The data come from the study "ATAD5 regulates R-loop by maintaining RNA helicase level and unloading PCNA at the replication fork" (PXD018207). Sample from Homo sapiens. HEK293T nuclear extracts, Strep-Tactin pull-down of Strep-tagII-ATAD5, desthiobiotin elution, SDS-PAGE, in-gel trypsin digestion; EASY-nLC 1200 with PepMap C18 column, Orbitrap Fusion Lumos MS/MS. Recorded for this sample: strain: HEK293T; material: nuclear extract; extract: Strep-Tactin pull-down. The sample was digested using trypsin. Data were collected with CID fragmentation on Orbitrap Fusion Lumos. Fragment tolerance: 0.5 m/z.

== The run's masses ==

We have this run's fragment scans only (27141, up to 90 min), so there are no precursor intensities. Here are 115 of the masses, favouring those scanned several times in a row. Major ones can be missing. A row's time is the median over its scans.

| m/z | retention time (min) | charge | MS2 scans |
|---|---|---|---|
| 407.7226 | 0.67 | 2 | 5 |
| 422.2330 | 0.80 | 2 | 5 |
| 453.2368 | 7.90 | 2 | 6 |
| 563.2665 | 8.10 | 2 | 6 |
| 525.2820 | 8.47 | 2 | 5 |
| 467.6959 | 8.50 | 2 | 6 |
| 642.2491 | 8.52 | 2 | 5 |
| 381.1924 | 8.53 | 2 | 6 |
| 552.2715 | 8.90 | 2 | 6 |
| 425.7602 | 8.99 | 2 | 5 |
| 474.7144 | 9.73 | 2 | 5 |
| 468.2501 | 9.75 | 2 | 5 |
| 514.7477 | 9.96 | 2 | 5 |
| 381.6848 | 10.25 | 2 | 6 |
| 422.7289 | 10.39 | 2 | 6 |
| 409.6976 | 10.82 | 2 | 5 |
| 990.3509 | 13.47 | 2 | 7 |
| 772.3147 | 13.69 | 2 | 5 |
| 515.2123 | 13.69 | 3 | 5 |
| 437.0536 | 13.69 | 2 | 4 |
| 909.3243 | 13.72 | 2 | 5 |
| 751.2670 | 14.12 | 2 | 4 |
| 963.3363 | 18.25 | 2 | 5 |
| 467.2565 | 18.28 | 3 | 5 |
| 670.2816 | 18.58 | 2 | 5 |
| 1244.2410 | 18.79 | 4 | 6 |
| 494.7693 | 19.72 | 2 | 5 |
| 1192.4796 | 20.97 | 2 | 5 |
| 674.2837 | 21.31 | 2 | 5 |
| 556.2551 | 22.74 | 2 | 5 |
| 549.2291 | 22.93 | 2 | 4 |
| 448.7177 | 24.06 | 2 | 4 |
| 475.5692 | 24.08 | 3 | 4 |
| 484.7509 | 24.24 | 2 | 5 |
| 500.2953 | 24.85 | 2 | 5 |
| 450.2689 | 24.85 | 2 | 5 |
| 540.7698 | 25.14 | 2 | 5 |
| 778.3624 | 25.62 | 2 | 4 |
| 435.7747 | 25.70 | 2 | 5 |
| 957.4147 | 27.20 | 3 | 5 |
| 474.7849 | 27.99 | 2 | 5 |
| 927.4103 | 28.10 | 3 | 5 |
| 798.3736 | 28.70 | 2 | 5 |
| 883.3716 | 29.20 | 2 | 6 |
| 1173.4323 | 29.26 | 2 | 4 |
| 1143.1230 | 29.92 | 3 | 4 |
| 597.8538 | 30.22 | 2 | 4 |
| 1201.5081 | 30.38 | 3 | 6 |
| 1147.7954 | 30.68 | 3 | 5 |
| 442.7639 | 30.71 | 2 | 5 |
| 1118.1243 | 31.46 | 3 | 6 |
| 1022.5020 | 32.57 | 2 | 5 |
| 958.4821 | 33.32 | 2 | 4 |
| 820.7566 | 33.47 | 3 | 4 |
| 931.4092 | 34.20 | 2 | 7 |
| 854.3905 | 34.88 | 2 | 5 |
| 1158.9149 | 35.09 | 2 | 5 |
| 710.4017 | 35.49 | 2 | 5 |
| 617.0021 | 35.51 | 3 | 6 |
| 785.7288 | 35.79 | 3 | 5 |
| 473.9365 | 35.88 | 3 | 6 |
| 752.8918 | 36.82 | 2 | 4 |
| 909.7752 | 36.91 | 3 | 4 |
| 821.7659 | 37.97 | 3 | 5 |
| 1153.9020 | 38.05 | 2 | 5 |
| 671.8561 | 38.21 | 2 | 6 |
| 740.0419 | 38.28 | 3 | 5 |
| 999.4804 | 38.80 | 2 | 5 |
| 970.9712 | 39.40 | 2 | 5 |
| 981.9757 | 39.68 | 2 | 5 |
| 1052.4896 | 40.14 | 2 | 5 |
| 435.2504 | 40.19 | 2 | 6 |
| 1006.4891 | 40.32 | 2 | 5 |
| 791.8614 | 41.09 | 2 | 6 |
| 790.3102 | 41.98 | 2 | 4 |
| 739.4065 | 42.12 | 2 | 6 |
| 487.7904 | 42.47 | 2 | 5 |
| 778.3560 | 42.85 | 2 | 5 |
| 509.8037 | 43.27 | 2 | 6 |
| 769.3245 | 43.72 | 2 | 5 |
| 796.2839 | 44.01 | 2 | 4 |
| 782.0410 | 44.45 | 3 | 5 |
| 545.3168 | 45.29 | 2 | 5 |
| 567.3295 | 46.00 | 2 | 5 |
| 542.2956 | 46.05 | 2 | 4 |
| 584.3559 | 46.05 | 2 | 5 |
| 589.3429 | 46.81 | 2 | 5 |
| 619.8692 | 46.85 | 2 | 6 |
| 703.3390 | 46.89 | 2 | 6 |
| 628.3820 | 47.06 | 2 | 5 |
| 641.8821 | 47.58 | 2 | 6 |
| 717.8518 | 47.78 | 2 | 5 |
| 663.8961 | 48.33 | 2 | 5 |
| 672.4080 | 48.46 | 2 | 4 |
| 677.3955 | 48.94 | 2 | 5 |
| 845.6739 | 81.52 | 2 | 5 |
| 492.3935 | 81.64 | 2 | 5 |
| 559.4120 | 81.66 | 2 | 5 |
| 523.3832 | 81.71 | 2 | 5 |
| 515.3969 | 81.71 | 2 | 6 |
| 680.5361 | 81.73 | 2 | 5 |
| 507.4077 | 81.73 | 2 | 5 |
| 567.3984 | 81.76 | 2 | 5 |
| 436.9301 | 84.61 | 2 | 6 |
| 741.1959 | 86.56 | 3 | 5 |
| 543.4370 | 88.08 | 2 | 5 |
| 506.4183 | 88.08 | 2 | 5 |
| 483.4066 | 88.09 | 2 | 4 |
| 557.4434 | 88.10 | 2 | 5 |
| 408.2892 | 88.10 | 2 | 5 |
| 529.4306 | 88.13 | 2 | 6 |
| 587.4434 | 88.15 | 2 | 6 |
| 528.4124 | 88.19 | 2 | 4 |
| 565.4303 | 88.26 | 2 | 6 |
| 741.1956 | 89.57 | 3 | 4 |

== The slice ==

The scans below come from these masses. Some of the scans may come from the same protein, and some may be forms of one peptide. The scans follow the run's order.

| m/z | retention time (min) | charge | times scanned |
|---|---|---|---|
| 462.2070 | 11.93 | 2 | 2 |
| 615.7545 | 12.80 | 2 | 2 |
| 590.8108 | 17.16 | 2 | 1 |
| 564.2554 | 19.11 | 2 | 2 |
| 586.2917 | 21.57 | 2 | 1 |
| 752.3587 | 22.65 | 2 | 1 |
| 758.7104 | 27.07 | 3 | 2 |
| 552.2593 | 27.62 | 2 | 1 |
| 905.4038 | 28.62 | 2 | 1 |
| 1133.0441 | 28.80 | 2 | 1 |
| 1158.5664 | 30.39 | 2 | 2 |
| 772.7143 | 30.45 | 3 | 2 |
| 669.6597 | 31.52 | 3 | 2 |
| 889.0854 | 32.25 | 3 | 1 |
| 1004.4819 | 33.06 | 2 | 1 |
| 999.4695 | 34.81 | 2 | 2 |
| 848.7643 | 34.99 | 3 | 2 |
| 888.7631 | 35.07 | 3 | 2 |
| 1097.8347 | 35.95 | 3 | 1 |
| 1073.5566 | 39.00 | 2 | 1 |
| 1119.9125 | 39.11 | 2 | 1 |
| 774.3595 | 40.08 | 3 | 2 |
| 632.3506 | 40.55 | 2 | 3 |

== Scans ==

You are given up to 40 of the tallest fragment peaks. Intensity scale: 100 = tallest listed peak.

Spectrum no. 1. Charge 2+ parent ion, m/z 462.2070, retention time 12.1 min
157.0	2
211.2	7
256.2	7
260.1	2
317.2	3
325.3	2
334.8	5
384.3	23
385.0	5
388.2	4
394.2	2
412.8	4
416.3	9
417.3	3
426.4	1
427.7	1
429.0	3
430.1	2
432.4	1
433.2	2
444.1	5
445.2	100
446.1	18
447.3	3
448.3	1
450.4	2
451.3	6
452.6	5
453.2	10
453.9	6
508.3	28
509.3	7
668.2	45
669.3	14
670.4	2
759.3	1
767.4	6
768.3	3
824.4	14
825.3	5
Top hit: VGVC[+57.0215]GGSC[+57.0215]K [near certain]
Protein: Keratin, type II cuticular Hb6 (KRT86, O43790) (or a close relative), a common contaminant
Peak identities: {"256.2": "b3", "334.8": "y6^2", "384.3": "y7^2", "388.2": "a4", "394.2": "y3", "412.8": "y8^2", "416.3": "b4", "417.3": "b4 13C", "433.2": "y4-H2O", "451.3": "y4", "453.2": "parent-H2O^2", "508.3": "y5", "509.3": "y5 13C", "668.2": "y6", "669.3": "y6 13C", "767.4": "y7", "768.3": "y7 13C", "824.4": "y8", "825.3": "y8 13C"}

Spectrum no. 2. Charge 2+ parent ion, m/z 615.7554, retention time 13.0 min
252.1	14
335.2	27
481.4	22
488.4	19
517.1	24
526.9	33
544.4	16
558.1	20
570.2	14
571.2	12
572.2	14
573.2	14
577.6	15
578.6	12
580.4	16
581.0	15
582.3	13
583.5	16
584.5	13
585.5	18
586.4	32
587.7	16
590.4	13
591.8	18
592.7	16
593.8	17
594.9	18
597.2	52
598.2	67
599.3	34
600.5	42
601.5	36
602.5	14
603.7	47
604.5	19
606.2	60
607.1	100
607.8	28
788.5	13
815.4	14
Top hit: VGVC[+57.0215]GGSC[+47.9847]KRC[+57.0215] [long shot]
Protein: Keratin, type II cuticular Hb6 (KRT86, O43790) (or a close relative), a common contaminant, if the peptide is right
Peak identities: {"335.2": "y2", "488.4": "y8^2", "526.9": "b10^2", "607.1": "parent-H2O^2", "815.4": "y7"}

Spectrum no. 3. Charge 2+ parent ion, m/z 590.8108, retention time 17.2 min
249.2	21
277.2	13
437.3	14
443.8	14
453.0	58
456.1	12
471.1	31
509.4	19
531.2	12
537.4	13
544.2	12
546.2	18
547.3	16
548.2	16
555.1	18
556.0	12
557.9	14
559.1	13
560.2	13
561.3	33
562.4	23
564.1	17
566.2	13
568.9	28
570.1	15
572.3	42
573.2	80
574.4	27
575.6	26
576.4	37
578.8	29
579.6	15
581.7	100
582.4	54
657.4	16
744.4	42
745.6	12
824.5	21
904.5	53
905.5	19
Top hit: YLC[+57.0215]SGSRPLK [near certain]
Protein: Keratin-associated protein 24-1 (KRTAP24-1, Q3LI83) (or a close relative), a common contaminant
Peak identities: {"249.2": "a2", "277.2": "b2", "437.3": "b3", "453.0": "y8^2", "581.7": "parent-H2O^2", "657.4": "y6", "744.4": "y7", "745.6": "y7 13C", "824.5": "b7", "904.5": "y8", "905.5": "y8 13C"}

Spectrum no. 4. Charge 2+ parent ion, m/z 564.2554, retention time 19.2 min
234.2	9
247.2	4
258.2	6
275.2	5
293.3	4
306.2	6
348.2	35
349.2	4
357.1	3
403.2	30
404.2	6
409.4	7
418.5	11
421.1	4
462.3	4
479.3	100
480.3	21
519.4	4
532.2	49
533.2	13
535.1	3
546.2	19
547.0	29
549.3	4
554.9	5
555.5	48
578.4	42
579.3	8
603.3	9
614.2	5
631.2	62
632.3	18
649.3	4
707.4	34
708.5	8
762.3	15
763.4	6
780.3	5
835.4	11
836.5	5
Top hit: EYQEVMNSK [near certain]
Protein: Keratin, type II cuticular Hb6 (KRT86, O43790) (or a close relative), a common contaminant
Peak identities: {"234.2": "y2", "275.2": "b2-H2O", "293.3": "b2", "348.2": "y3", "403.2": "b3-H2O", "418.5": "y7^2", "421.1": "b3", "462.3": "y4-NH3", "479.3": "y4", "480.3": "y4 13C", "532.2": "b4-H2O", "555.5": "parent-H2O^2", "578.4": "y5", "579.3": "y5 13C", "631.2": "b5-H2O", "649.3": "b5", "707.4": "y6", "708.5": "y6 13C", "762.3": "b6-H2O", "780.3": "b6", "835.4": "y7", "836.5": "y7 13C"}

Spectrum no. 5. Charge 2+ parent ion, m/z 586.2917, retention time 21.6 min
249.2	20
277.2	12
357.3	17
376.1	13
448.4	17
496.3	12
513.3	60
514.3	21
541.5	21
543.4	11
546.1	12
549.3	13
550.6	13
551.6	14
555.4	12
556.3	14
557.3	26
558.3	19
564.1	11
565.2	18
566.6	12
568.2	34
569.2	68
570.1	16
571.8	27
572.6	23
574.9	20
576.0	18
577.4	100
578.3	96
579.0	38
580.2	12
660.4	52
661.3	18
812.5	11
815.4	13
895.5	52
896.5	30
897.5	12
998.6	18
Top hit: unassigned

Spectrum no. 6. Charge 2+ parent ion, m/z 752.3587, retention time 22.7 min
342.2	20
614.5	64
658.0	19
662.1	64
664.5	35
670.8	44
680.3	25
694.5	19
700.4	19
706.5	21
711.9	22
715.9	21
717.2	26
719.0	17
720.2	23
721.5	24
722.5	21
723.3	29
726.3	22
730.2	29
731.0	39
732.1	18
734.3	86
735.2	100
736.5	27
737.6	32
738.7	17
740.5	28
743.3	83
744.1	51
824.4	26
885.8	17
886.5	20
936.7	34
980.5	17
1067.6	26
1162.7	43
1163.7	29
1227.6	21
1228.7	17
Relative to scan 3, the neutral mass is about 323.10 Da heavier. Shared peaks include that scan's b7. Moved by the same mass, divided by the ion's charge: scan 3's y6 to 980.5 (y8 here), y7 to 1067.6 (y9 here), y8 to 1227.6 (y10 here), y8^2 to 614.5 (y10^2 here).
Top hit: YLC[+57.0215]SGSRPLKC[+57.0215]Y [near certain]
Protein: Keratin-associated protein 24-1 (KRTAP24-1, Q3LI83) (or a close relative), a common contaminant
Peak identities: {"342.2": "y2", "614.5": "y10^2", "662.1": "b11^2 or y11-H2O^2", "670.8": "y11^2", "680.3": "y5", "743.3": "parent-H2O^2", "824.4": "b7", "980.5": "y8", "1067.6": "y9", "1162.7": "b10", "1163.7": "b10 13C", "1227.6": "y10", "1228.7": "y10 13C"}

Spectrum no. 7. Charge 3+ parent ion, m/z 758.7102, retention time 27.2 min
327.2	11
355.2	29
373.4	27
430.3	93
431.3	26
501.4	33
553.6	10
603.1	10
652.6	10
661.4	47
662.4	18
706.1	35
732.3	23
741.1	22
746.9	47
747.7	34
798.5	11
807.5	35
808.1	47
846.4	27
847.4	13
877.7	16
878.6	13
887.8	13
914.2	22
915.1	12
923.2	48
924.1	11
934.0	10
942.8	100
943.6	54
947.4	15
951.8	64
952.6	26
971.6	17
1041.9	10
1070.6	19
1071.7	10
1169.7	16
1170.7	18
Top hit: VSSVPSNSNVVVGTTNAC[+57.0215]APSAR [very likely]
Protein: Keratin, type II cuticular Hb6 (KRT86, O43790) (or a close relative), a common contaminant
Peak identities: {"355.2": "b4-H2O", "373.4": "b4", "430.3": "y4", "431.3": "y4 13C", "501.4": "y5", "553.6": "y11^2", "603.1": "y12^2", "652.6": "y13^2", "661.4": "y6", "662.4": "y6 13C", "706.1": "b15-H2O^2", "732.3": "y7", "798.5": "b17-H2O^2", "807.5": "b17^2", "846.4": "y8", "847.4": "y8 13C", "887.8": "b18^2", "914.2": "b19-H2O^2", "923.2": "b19^2", "947.4": "y9", "951.8": "y19^2", "971.6": "b10", "1070.6": "b11", "1071.7": "b11 13C", "1169.7": "b12"}

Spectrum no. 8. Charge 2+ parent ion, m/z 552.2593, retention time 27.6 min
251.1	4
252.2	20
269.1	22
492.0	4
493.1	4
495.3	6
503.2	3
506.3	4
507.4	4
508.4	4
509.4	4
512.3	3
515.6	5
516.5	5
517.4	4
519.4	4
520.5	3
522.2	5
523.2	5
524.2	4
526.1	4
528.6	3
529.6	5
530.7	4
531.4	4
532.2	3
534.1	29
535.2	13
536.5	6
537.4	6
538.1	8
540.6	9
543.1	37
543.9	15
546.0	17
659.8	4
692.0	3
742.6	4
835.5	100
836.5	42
Top hit: none found

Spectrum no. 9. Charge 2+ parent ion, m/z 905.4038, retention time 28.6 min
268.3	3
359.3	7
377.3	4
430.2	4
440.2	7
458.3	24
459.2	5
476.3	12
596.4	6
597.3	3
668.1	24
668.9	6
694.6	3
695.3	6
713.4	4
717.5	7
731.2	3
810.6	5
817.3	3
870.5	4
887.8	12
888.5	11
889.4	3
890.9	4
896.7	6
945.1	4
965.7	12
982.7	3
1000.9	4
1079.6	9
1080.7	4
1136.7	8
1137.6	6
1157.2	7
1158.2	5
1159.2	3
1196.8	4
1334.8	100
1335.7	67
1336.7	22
Top hit: [+42.0106]-SC[+57.0215]SVPTGPATTIC[+57.0215]SSDK [long shot]
Protein: Keratin-associated protein 3-2 (KRTAP3-2, Q9BYR7) (or a close relative), a common contaminant, if the peptide is right
Peak identities: {"359.3": "b3-H2O", "377.3": "b3", "458.3": "b4-H2O", "459.2": "b4-H2O 13C", "476.3": "b4", "596.4": "y5", "668.1": "y13^2", "713.4": "b7-H2O", "717.5": "y14^2", "896.7": "parent-H2O^2", "965.7": "y9-NH3", "1079.6": "y10", "1080.7": "y10 13C", "1136.7": "y11", "1137.6": "y11 13C", "1196.8": "b12-H2O", "1334.8": "y13", "1335.7": "y13 13C"}

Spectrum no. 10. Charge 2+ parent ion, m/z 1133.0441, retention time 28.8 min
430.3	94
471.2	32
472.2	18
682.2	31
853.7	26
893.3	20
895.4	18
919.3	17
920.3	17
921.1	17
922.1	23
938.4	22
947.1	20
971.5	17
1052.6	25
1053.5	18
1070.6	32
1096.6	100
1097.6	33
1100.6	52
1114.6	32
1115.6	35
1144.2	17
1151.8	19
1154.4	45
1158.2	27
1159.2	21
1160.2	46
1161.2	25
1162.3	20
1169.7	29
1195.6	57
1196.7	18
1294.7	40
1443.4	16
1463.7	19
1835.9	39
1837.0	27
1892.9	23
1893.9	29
Top hit: VSSVPSNSNVVVGTTNAC[+47.9847]APSAR [long shot]
Protein: Keratin, type II cuticular Hb6 (KRT86, O43790) (or a close relative), a common contaminant, if the peptide is right
Peak identities: {"430.3": "y4", "938.4": "y9", "947.1": "y19^2", "971.5": "b10", "1052.6": "b11-H2O", "1053.5": "b11-H2O 13C", "1070.6": "b11", "1096.6": "y11", "1097.6": "y11 13C", "1151.8": "b12-H2O", "1169.7": "b12", "1195.6": "y12", "1196.7": "y12 13C", "1294.7": "y13", "1835.9": "b19", "1837.0": "b19 13C", "1892.9": "y19", "1893.9": "y19 13C"}

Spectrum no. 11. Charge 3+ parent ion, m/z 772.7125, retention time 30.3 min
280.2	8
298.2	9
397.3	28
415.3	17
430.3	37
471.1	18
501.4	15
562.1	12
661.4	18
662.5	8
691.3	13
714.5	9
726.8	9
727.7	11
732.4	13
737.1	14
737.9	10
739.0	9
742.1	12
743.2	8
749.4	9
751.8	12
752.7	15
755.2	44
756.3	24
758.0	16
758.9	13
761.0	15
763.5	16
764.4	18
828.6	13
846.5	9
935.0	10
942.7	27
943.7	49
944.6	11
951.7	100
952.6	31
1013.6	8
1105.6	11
Top hit: [+42.0106]-VSSVPSNSNVVVGTTNAC[+57.0215]APSAR [toss-up]
Protein: Keratin, type II cuticular Hb6 (KRT86, O43790) (or a close relative), a common contaminant, if the peptide is right
Peak identities: {"298.2": "b3-H2O", "397.3": "b4-H2O", "415.3": "b4", "430.3": "y4", "501.4": "y5", "661.4": "y6", "662.5": "y6 13C", "714.5": "y7-H2O", "732.4": "y7", "828.6": "b17^2", "846.5": "y8", "935.0": "b19-H2O^2", "942.7": "y19-H2O^2", "943.7": "b19^2", "951.7": "y19^2", "1013.6": "b10", "1105.6": "y11"}

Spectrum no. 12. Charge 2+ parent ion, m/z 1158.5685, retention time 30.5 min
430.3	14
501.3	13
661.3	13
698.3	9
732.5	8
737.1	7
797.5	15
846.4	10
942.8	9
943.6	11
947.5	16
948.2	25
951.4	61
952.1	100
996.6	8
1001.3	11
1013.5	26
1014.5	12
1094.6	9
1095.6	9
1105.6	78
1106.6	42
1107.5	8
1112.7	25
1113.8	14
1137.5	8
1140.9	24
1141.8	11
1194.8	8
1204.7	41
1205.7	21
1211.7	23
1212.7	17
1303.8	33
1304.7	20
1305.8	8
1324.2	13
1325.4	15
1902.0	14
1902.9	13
Relative to scan 7, this peptide measures about 42.01 Da heavier. Shared peaks include that scan's y4, y5, y6, y7, y8, y9 and y19^2. Moved by the same mass: that scan's b10 to 1013.5, b11 to 1112.7, b12 to 1211.7.
Top hit: [+42.0106]-VSSVPSNSNVVVGTTNAC[+57.0215]APSAR [toss-up]
Protein: Keratin, type II cuticular Hb6 (KRT86, O43790) (or a close relative), a common contaminant, if the peptide is right
Peak identities: {"430.3": "y4", "501.3": "y5", "661.3": "y6", "732.5": "y7", "846.4": "y8", "947.5": "y9", "951.4": "y19^2", "996.6": "b10-NH3", "1001.3": "y20^2", "1013.5": "b10", "1014.5": "b10 13C", "1094.6": "b11-H2O", "1105.6": "y11", "1106.6": "y11 13C", "1112.7": "b11", "1113.8": "b11 13C", "1204.7": "y12", "1205.7": "y12 13C", "1211.7": "b12", "1212.7": "b12 13C", "1303.8": "y13", "1304.7": "y13 13C", "1902.0": "y19", "1902.9": "y19 13C"}

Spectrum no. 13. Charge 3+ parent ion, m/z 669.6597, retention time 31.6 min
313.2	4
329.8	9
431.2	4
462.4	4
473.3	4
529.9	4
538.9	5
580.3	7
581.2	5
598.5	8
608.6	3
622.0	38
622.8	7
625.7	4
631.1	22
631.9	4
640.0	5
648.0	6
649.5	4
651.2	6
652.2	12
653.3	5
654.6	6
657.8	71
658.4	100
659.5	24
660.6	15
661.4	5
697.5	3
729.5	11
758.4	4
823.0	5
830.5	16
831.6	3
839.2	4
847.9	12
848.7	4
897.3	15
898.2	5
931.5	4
Top hit: GGVVC[+57.0215]GDLC[+57.0215]ASTTAPVVSTR [near certain]
Protein: Keratin, type II cuticular Hb6 (KRT86, O43790) (or a close relative), a common contaminant
Peak identities: {"313.2": "b4", "329.8": "y6^2", "462.4": "y4", "473.3": "b5", "538.9": "b11^2", "631.1": "b13-H2O^2", "640.0": "b13^2", "658.4": "y6", "659.5": "y6 13C", "729.5": "y7", "758.4": "b8", "823.0": "b17^2", "830.5": "y8", "831.6": "y8 13C", "847.9": "y16^2", "897.3": "y17^2", "931.5": "y9"}

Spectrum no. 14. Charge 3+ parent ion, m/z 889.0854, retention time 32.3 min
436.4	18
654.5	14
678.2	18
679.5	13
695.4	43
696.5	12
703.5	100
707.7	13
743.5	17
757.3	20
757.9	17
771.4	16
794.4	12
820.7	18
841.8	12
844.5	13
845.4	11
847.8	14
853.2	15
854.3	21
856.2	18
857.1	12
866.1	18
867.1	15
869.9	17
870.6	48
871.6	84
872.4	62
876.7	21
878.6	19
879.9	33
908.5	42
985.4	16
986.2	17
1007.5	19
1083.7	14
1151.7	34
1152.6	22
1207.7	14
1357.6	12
Top hit: LLEGEEQRLC[+57.0215]EGVGSVNVC[+57.0215]VSSSR picked at isotope +1 [long shot]; or LLEGEEQR[+0.9840]LC[+57.0215]EGVGSVNVC[+57.0215]VSSSR [long shot]; or LLEGEEQ[+0.9840]RLC[+57.0215]EGVGSVNVC[+57.0215]VSSSR [long shot]
Protein: Keratin, type II cuticular Hb6 (KRT86, O43790) (or a close relative), a common contaminant, if the peptide is right
Peak identities (first sequence): {"436.4": "y4", "654.5": "y13^2", "679.5": "b11^2", "695.4": "y6", "696.5": "y6 13C", "757.3": "b13^2", "771.4": "a7", "794.4": "y7", "820.7": "b15-H2O^2", "908.5": "y8", "985.4": "b18^2", "1007.5": "y9", "1151.7": "y11", "1152.6": "y11 13C", "1357.6": "b11"}

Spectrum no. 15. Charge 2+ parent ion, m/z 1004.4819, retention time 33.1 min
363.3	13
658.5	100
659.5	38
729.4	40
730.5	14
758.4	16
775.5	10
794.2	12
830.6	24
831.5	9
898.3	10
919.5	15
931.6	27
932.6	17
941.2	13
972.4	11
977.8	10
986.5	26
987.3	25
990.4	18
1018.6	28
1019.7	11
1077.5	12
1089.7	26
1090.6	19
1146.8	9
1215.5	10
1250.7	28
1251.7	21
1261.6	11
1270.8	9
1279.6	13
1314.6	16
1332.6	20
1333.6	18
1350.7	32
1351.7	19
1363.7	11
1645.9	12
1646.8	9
Top hit: no confident match

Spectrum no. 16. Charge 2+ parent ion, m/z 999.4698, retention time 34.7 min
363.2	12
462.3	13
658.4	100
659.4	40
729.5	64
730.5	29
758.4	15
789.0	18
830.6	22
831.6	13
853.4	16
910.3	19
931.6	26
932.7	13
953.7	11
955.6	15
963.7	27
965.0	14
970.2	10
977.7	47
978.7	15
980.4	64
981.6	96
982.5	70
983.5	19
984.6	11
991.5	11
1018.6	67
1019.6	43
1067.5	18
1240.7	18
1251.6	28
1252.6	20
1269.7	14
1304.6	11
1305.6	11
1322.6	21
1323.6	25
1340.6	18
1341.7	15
Top hit: GGVVC[+57.0215]GDLC[+47.9847]ASTTAPVVSTR [toss-up]
Protein: Keratin, type II cuticular Hb6 (KRT86, O43790) (or a close relative), a common contaminant, if the peptide is right
Peak identities: {"363.2": "y3", "462.3": "y4", "658.4": "y6", "659.4": "y6 13C", "729.5": "y7", "730.5": "y7 13C", "758.4": "b8", "830.6": "y8", "831.6": "y8 13C", "931.6": "y9", "932.7": "y9 13C", "980.4": "b10", "1018.6": "y10", "1019.6": "y10 13C", "1067.5": "b11", "1240.7": "y12", "1251.6": "b13-H2O", "1252.6": "b13-H2O 13C", "1269.7": "b13", "1322.6": "b14-H2O", "1340.6": "b14", "1341.7": "b14 13C"}

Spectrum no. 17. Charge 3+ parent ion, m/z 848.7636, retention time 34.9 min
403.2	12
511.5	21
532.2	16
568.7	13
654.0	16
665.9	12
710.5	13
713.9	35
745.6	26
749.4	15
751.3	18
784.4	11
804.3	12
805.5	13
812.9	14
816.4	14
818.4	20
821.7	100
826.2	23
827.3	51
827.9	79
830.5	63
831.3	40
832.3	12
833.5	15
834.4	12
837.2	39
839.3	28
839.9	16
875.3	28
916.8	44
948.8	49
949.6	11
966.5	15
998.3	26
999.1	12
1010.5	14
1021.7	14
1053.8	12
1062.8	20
Top hit: EYQEVM[+15.9949]NSKLGLDIEIATYRR [near certain]
Protein: Keratin, type II cuticular Hb6 (KRT86, O43790) (or a close relative), a common contaminant
Peak identities: {"403.2": "b3-H2O", "511.5": "y8^2", "532.2": "b4-H2O", "654.0": "y11^2", "665.9": "y17^3", "710.5": "y12^2", "875.3": "y15^2", "948.8": "y16^2", "966.5": "b17-H2O^2", "998.3": "y17^2", "1021.7": "y8", "1062.8": "y18^2"}

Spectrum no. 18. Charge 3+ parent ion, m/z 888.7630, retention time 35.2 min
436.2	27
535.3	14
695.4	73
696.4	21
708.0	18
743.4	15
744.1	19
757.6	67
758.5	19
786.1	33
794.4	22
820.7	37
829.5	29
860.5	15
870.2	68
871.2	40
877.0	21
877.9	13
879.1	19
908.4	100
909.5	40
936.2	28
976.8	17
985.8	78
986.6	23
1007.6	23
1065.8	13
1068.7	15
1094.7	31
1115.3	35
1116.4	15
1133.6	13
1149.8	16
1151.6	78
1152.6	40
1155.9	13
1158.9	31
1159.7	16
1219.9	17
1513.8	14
Top hit: LLEGEEQRLC[+57.0215]EGVGSVNVC[+57.0215]VSSSR [near certain]
Protein: Keratin, type II cuticular Hb6 (KRT86, O43790) (or a close relative), a common contaminant
Peak identities: {"436.2": "y4", "535.3": "y5", "695.4": "y6", "696.4": "y6 13C", "708.0": "b12^2", "757.6": "b13^2", "786.1": "b14^2", "794.4": "y7", "820.7": "b15-H2O^2", "829.5": "b15^2", "870.2": "b16-H2O^2", "879.1": "b16^2", "908.4": "y8", "909.5": "y8 13C", "936.2": "b17^2", "976.8": "b18-H2O^2", "985.8": "b18^2", "1007.6": "y9", "1065.8": "b19^2", "1068.7": "b9", "1094.7": "y10", "1115.3": "b20^2", "1133.6": "y11-H2O", "1149.8": "b21-H2O^2", "1151.6": "y11", "1152.6": "y11 13C", "1158.9": "b21^2", "1219.9": "y22^2", "1513.8": "b13"}

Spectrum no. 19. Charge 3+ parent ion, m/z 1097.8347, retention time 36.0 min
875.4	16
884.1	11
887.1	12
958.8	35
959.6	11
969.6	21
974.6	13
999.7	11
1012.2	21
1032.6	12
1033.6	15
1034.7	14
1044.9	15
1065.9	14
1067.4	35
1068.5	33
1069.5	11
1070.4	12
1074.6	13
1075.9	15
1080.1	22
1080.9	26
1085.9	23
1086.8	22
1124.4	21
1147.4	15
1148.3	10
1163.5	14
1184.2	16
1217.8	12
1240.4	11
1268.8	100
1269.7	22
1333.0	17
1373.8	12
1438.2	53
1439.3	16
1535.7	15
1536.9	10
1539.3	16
Top hit: QEC[+57.0215]PLQGNAC[+57.0215]PVTAYQHSFQ[+0.9840]VENQELSR [toss-up]; or QEC[+57.0215]PLQGNAC[+57.0215]PVTAYQ[+0.9840]HSFQVENQELSR [long shot]; or QEC[+57.0215]PLQGN[+0.9840]AC[+57.0215]PVTAYQHSFQVENQELSR [long shot]
Protein: Isoform 3 of G-protein coupled receptor family C group 5 member D (GPRC5D, Q9NZD1-3) (or a close relative), if the peptide is right
Peak identities (first sequence): {"875.4": "y7", "958.8": "y25^3", "974.6": "y8", "1067.4": "y18^2", "1147.4": "y19^2", "1240.4": "y21^2", "1268.8": "y22^2", "1333.0": "y23^2", "1438.2": "y25^2"}

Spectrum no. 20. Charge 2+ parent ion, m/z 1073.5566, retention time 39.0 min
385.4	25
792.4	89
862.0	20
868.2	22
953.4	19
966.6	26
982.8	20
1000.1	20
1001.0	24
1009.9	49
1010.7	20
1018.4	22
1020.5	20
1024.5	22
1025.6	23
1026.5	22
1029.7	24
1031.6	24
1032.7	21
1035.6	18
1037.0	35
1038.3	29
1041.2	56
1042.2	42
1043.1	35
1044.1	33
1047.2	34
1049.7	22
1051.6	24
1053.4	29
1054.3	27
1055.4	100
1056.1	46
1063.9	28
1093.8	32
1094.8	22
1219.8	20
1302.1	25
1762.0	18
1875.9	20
Top hit: NLALC[+47.9847]PANHAPLQEAAVIPR [toss-up]
Protein: Junction plakoglobin (JUP, P14923), if the peptide is right
Peak identities: {"385.4": "y3", "792.4": "y15^2", "868.2": "y16^2", "982.8": "b9", "1025.6": "a10", "1035.6": "b10-H2O", "1053.4": "b10", "1093.8": "y10", "1094.8": "y10 13C", "1302.1": "y12", "1762.0": "b17"}

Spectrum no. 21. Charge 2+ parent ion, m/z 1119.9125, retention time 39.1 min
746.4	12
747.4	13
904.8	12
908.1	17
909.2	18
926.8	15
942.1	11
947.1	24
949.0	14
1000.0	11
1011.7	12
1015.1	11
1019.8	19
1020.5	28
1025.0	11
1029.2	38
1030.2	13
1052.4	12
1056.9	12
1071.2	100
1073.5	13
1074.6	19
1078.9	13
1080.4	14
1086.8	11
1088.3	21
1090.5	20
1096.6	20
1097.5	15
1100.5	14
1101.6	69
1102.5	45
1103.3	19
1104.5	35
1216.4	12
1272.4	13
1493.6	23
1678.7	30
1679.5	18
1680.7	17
Top hit: YSC[+57.0215]C[+57.0215]HPSC[+57.0215]YGGYWSSGFY picked at isotope +1 [very likely]
Protein: Keratin-associated protein 19-7 (KRTAP19-7, Q3SYF9) (or a close relative), a common contaminant
Peak identities: {"746.4": "y6", "909.2": "y7", "1029.2": "b17^2 or y17-H2O^2", "1052.4": "b8", "1272.4": "b10", "1678.7": "b13", "1679.5": "b13 13C"}

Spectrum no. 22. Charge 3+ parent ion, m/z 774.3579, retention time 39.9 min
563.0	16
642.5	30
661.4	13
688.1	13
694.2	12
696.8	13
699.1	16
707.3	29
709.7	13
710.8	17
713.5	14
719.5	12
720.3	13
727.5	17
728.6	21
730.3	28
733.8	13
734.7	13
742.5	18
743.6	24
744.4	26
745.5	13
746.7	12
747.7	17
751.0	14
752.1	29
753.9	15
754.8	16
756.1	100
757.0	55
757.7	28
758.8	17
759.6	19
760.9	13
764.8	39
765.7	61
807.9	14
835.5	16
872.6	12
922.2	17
Top hit: AKQDM[+15.9949]AC[+47.9847]LIREYQEVMNSK [long shot]
Protein: Keratin, type II cuticular Hb6 (KRT86, O43790) (or a close relative), a common contaminant, if the peptide is right
Peak identities: {"642.5": "y10^2", "661.4": "b6", "699.1": "y11^2", "707.3": "y6", "807.9": "b13^2", "835.5": "y7", "872.6": "b14^2"}

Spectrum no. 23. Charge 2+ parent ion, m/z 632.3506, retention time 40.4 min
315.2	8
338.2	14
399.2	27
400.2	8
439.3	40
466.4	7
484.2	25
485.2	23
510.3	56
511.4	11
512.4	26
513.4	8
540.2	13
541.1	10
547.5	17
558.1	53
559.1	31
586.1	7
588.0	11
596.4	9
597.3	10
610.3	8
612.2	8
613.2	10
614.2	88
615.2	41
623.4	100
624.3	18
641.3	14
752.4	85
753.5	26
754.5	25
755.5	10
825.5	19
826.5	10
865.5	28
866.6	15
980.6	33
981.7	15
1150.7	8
Top hit: LGLDIEIATYR [near certain]
Protein: Keratin, type II cuticular Hb6 (KRT86, O43790) (or a close relative), a common contaminant
Peak identities: {"338.2": "y2", "399.2": "b4", "400.2": "b4 13C", "439.3": "y3", "510.3": "y4", "511.4": "y4 13C", "512.4": "b5", "513.4": "b5 13C", "547.5": "y9^2", "641.3": "b6", "752.4": "y6", "753.5": "y6 13C", "825.5": "b8", "826.5": "b8 13C", "865.5": "y7", "866.6": "y7 13C", "980.6": "y8", "981.7": "y8 13C", "1150.7": "y10"}

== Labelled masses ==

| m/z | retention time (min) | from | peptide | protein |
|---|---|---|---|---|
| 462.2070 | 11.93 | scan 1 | VGVC[+57.0215]GGSC[+57.0215]K | KRT86 (or a close relative), a contaminant |
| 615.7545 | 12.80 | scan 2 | VGVC[+57.0215]GGSC[+47.9847]KRC[+57.0215] (only a guess) | KRT86 (or a close relative), a contaminant, if the peptide is right |
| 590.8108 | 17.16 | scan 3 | YLC[+57.0215]SGSRPLK | KRTAP24-1 (or a close relative), a contaminant |
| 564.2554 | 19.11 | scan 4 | EYQEVMNSK | KRT86 (or a close relative), a contaminant |
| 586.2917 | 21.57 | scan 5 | not assigned | - |
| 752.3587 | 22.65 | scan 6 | YLC[+57.0215]SGSRPLKC[+57.0215]Y | KRTAP24-1 (or a close relative), a contaminant |
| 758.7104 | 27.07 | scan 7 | VSSVPSNSNVVVGTTNAC[+57.0215]APSAR | KRT86 (or a close relative), a contaminant |
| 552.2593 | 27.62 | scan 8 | not assigned | - |
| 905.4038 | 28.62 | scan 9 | [+42.0106]-SC[+57.0215]SVPTGPATTIC[+57.0215]SSDK (only a guess) | KRTAP3-2 (or a close relative), a contaminant, if the peptide is right |
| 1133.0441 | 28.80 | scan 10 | VSSVPSNSNVVVGTTNAC[+47.9847]APSAR (only a guess) | KRT86 (or a close relative), a contaminant, if the peptide is right |
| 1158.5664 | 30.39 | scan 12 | [+42.0106]-VSSVPSNSNVVVGTTNAC[+57.0215]APSAR (uncertain) | KRT86 (or a close relative), a contaminant, if the peptide is right |
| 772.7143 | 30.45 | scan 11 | [+42.0106]-VSSVPSNSNVVVGTTNAC[+57.0215]APSAR (only a guess) | KRT86 (or a close relative), a contaminant, if the peptide is right |
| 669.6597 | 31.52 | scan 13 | GGVVC[+57.0215]GDLC[+57.0215]ASTTAPVVSTR | KRT86 (or a close relative), a contaminant |
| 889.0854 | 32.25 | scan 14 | LLEGEEQRLC[+57.0215]EGVGSVNVC[+57.0215]VSSSR picked at isotope +1 (only a guess) | KRT86 (or a close relative), a contaminant, if the peptide is right |
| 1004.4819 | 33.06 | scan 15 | not assigned | - |
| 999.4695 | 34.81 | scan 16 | GGVVC[+57.0215]GDLC[+47.9847]ASTTAPVVSTR (only a guess) | KRT86 (or a close relative), a contaminant, if the peptide is right |
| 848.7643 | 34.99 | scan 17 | EYQEVM[+15.9949]NSKLGLDIEIATYRR | KRT86 (or a close relative), a contaminant |
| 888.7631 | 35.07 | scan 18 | LLEGEEQRLC[+57.0215]EGVGSVNVC[+57.0215]VSSSR | KRT86 (or a close relative), a contaminant |
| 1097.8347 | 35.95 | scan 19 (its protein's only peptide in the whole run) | QEC[+57.0215]PLQGNAC[+57.0215]PVTAYQHSFQ[+0.9840]VENQELSR (only a guess) | GPRC5D (or a close relative), if the peptide is right (rests on one peptide) |
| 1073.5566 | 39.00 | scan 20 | NLALC[+47.9847]PANHAPLQEAAVIPR (only a guess) | JUP, if the peptide is right |
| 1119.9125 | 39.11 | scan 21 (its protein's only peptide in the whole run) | YSC[+57.0215]C[+57.0215]HPSC[+57.0215]YGGYWSSGFY picked at isotope +1 | KRTAP19-7 (or a close relative), a contaminant (rests on one peptide) |
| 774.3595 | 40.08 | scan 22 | AKQDM[+15.9949]AC[+47.9847]LIREYQEVMNSK (only a guess) | KRT86 (or a close relative), a contaminant, if the peptide is right |
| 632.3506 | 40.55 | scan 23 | LGLDIEIATYR | KRT86 (or a close relative), a contaminant |

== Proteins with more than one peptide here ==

- Scans 1, 4, 7, 13, 17, 18 and 23: 7 peptides of Keratin, type II cuticular Hb6 (KRT86, O43790), a common contaminant. These scans cover residues 388-484 of its 486 residues. 3 of the peptides could also come from a close relative. Scans 2, 10, 11, 12, 14, 16 and 22 may belong here too.
- Scans 3 and 6: 2 peptides of Keratin-associated protein 24-1 (KRTAP24-1, Q3LI83), a common contaminant. These scans cover residues 243-254 of its 254 residues.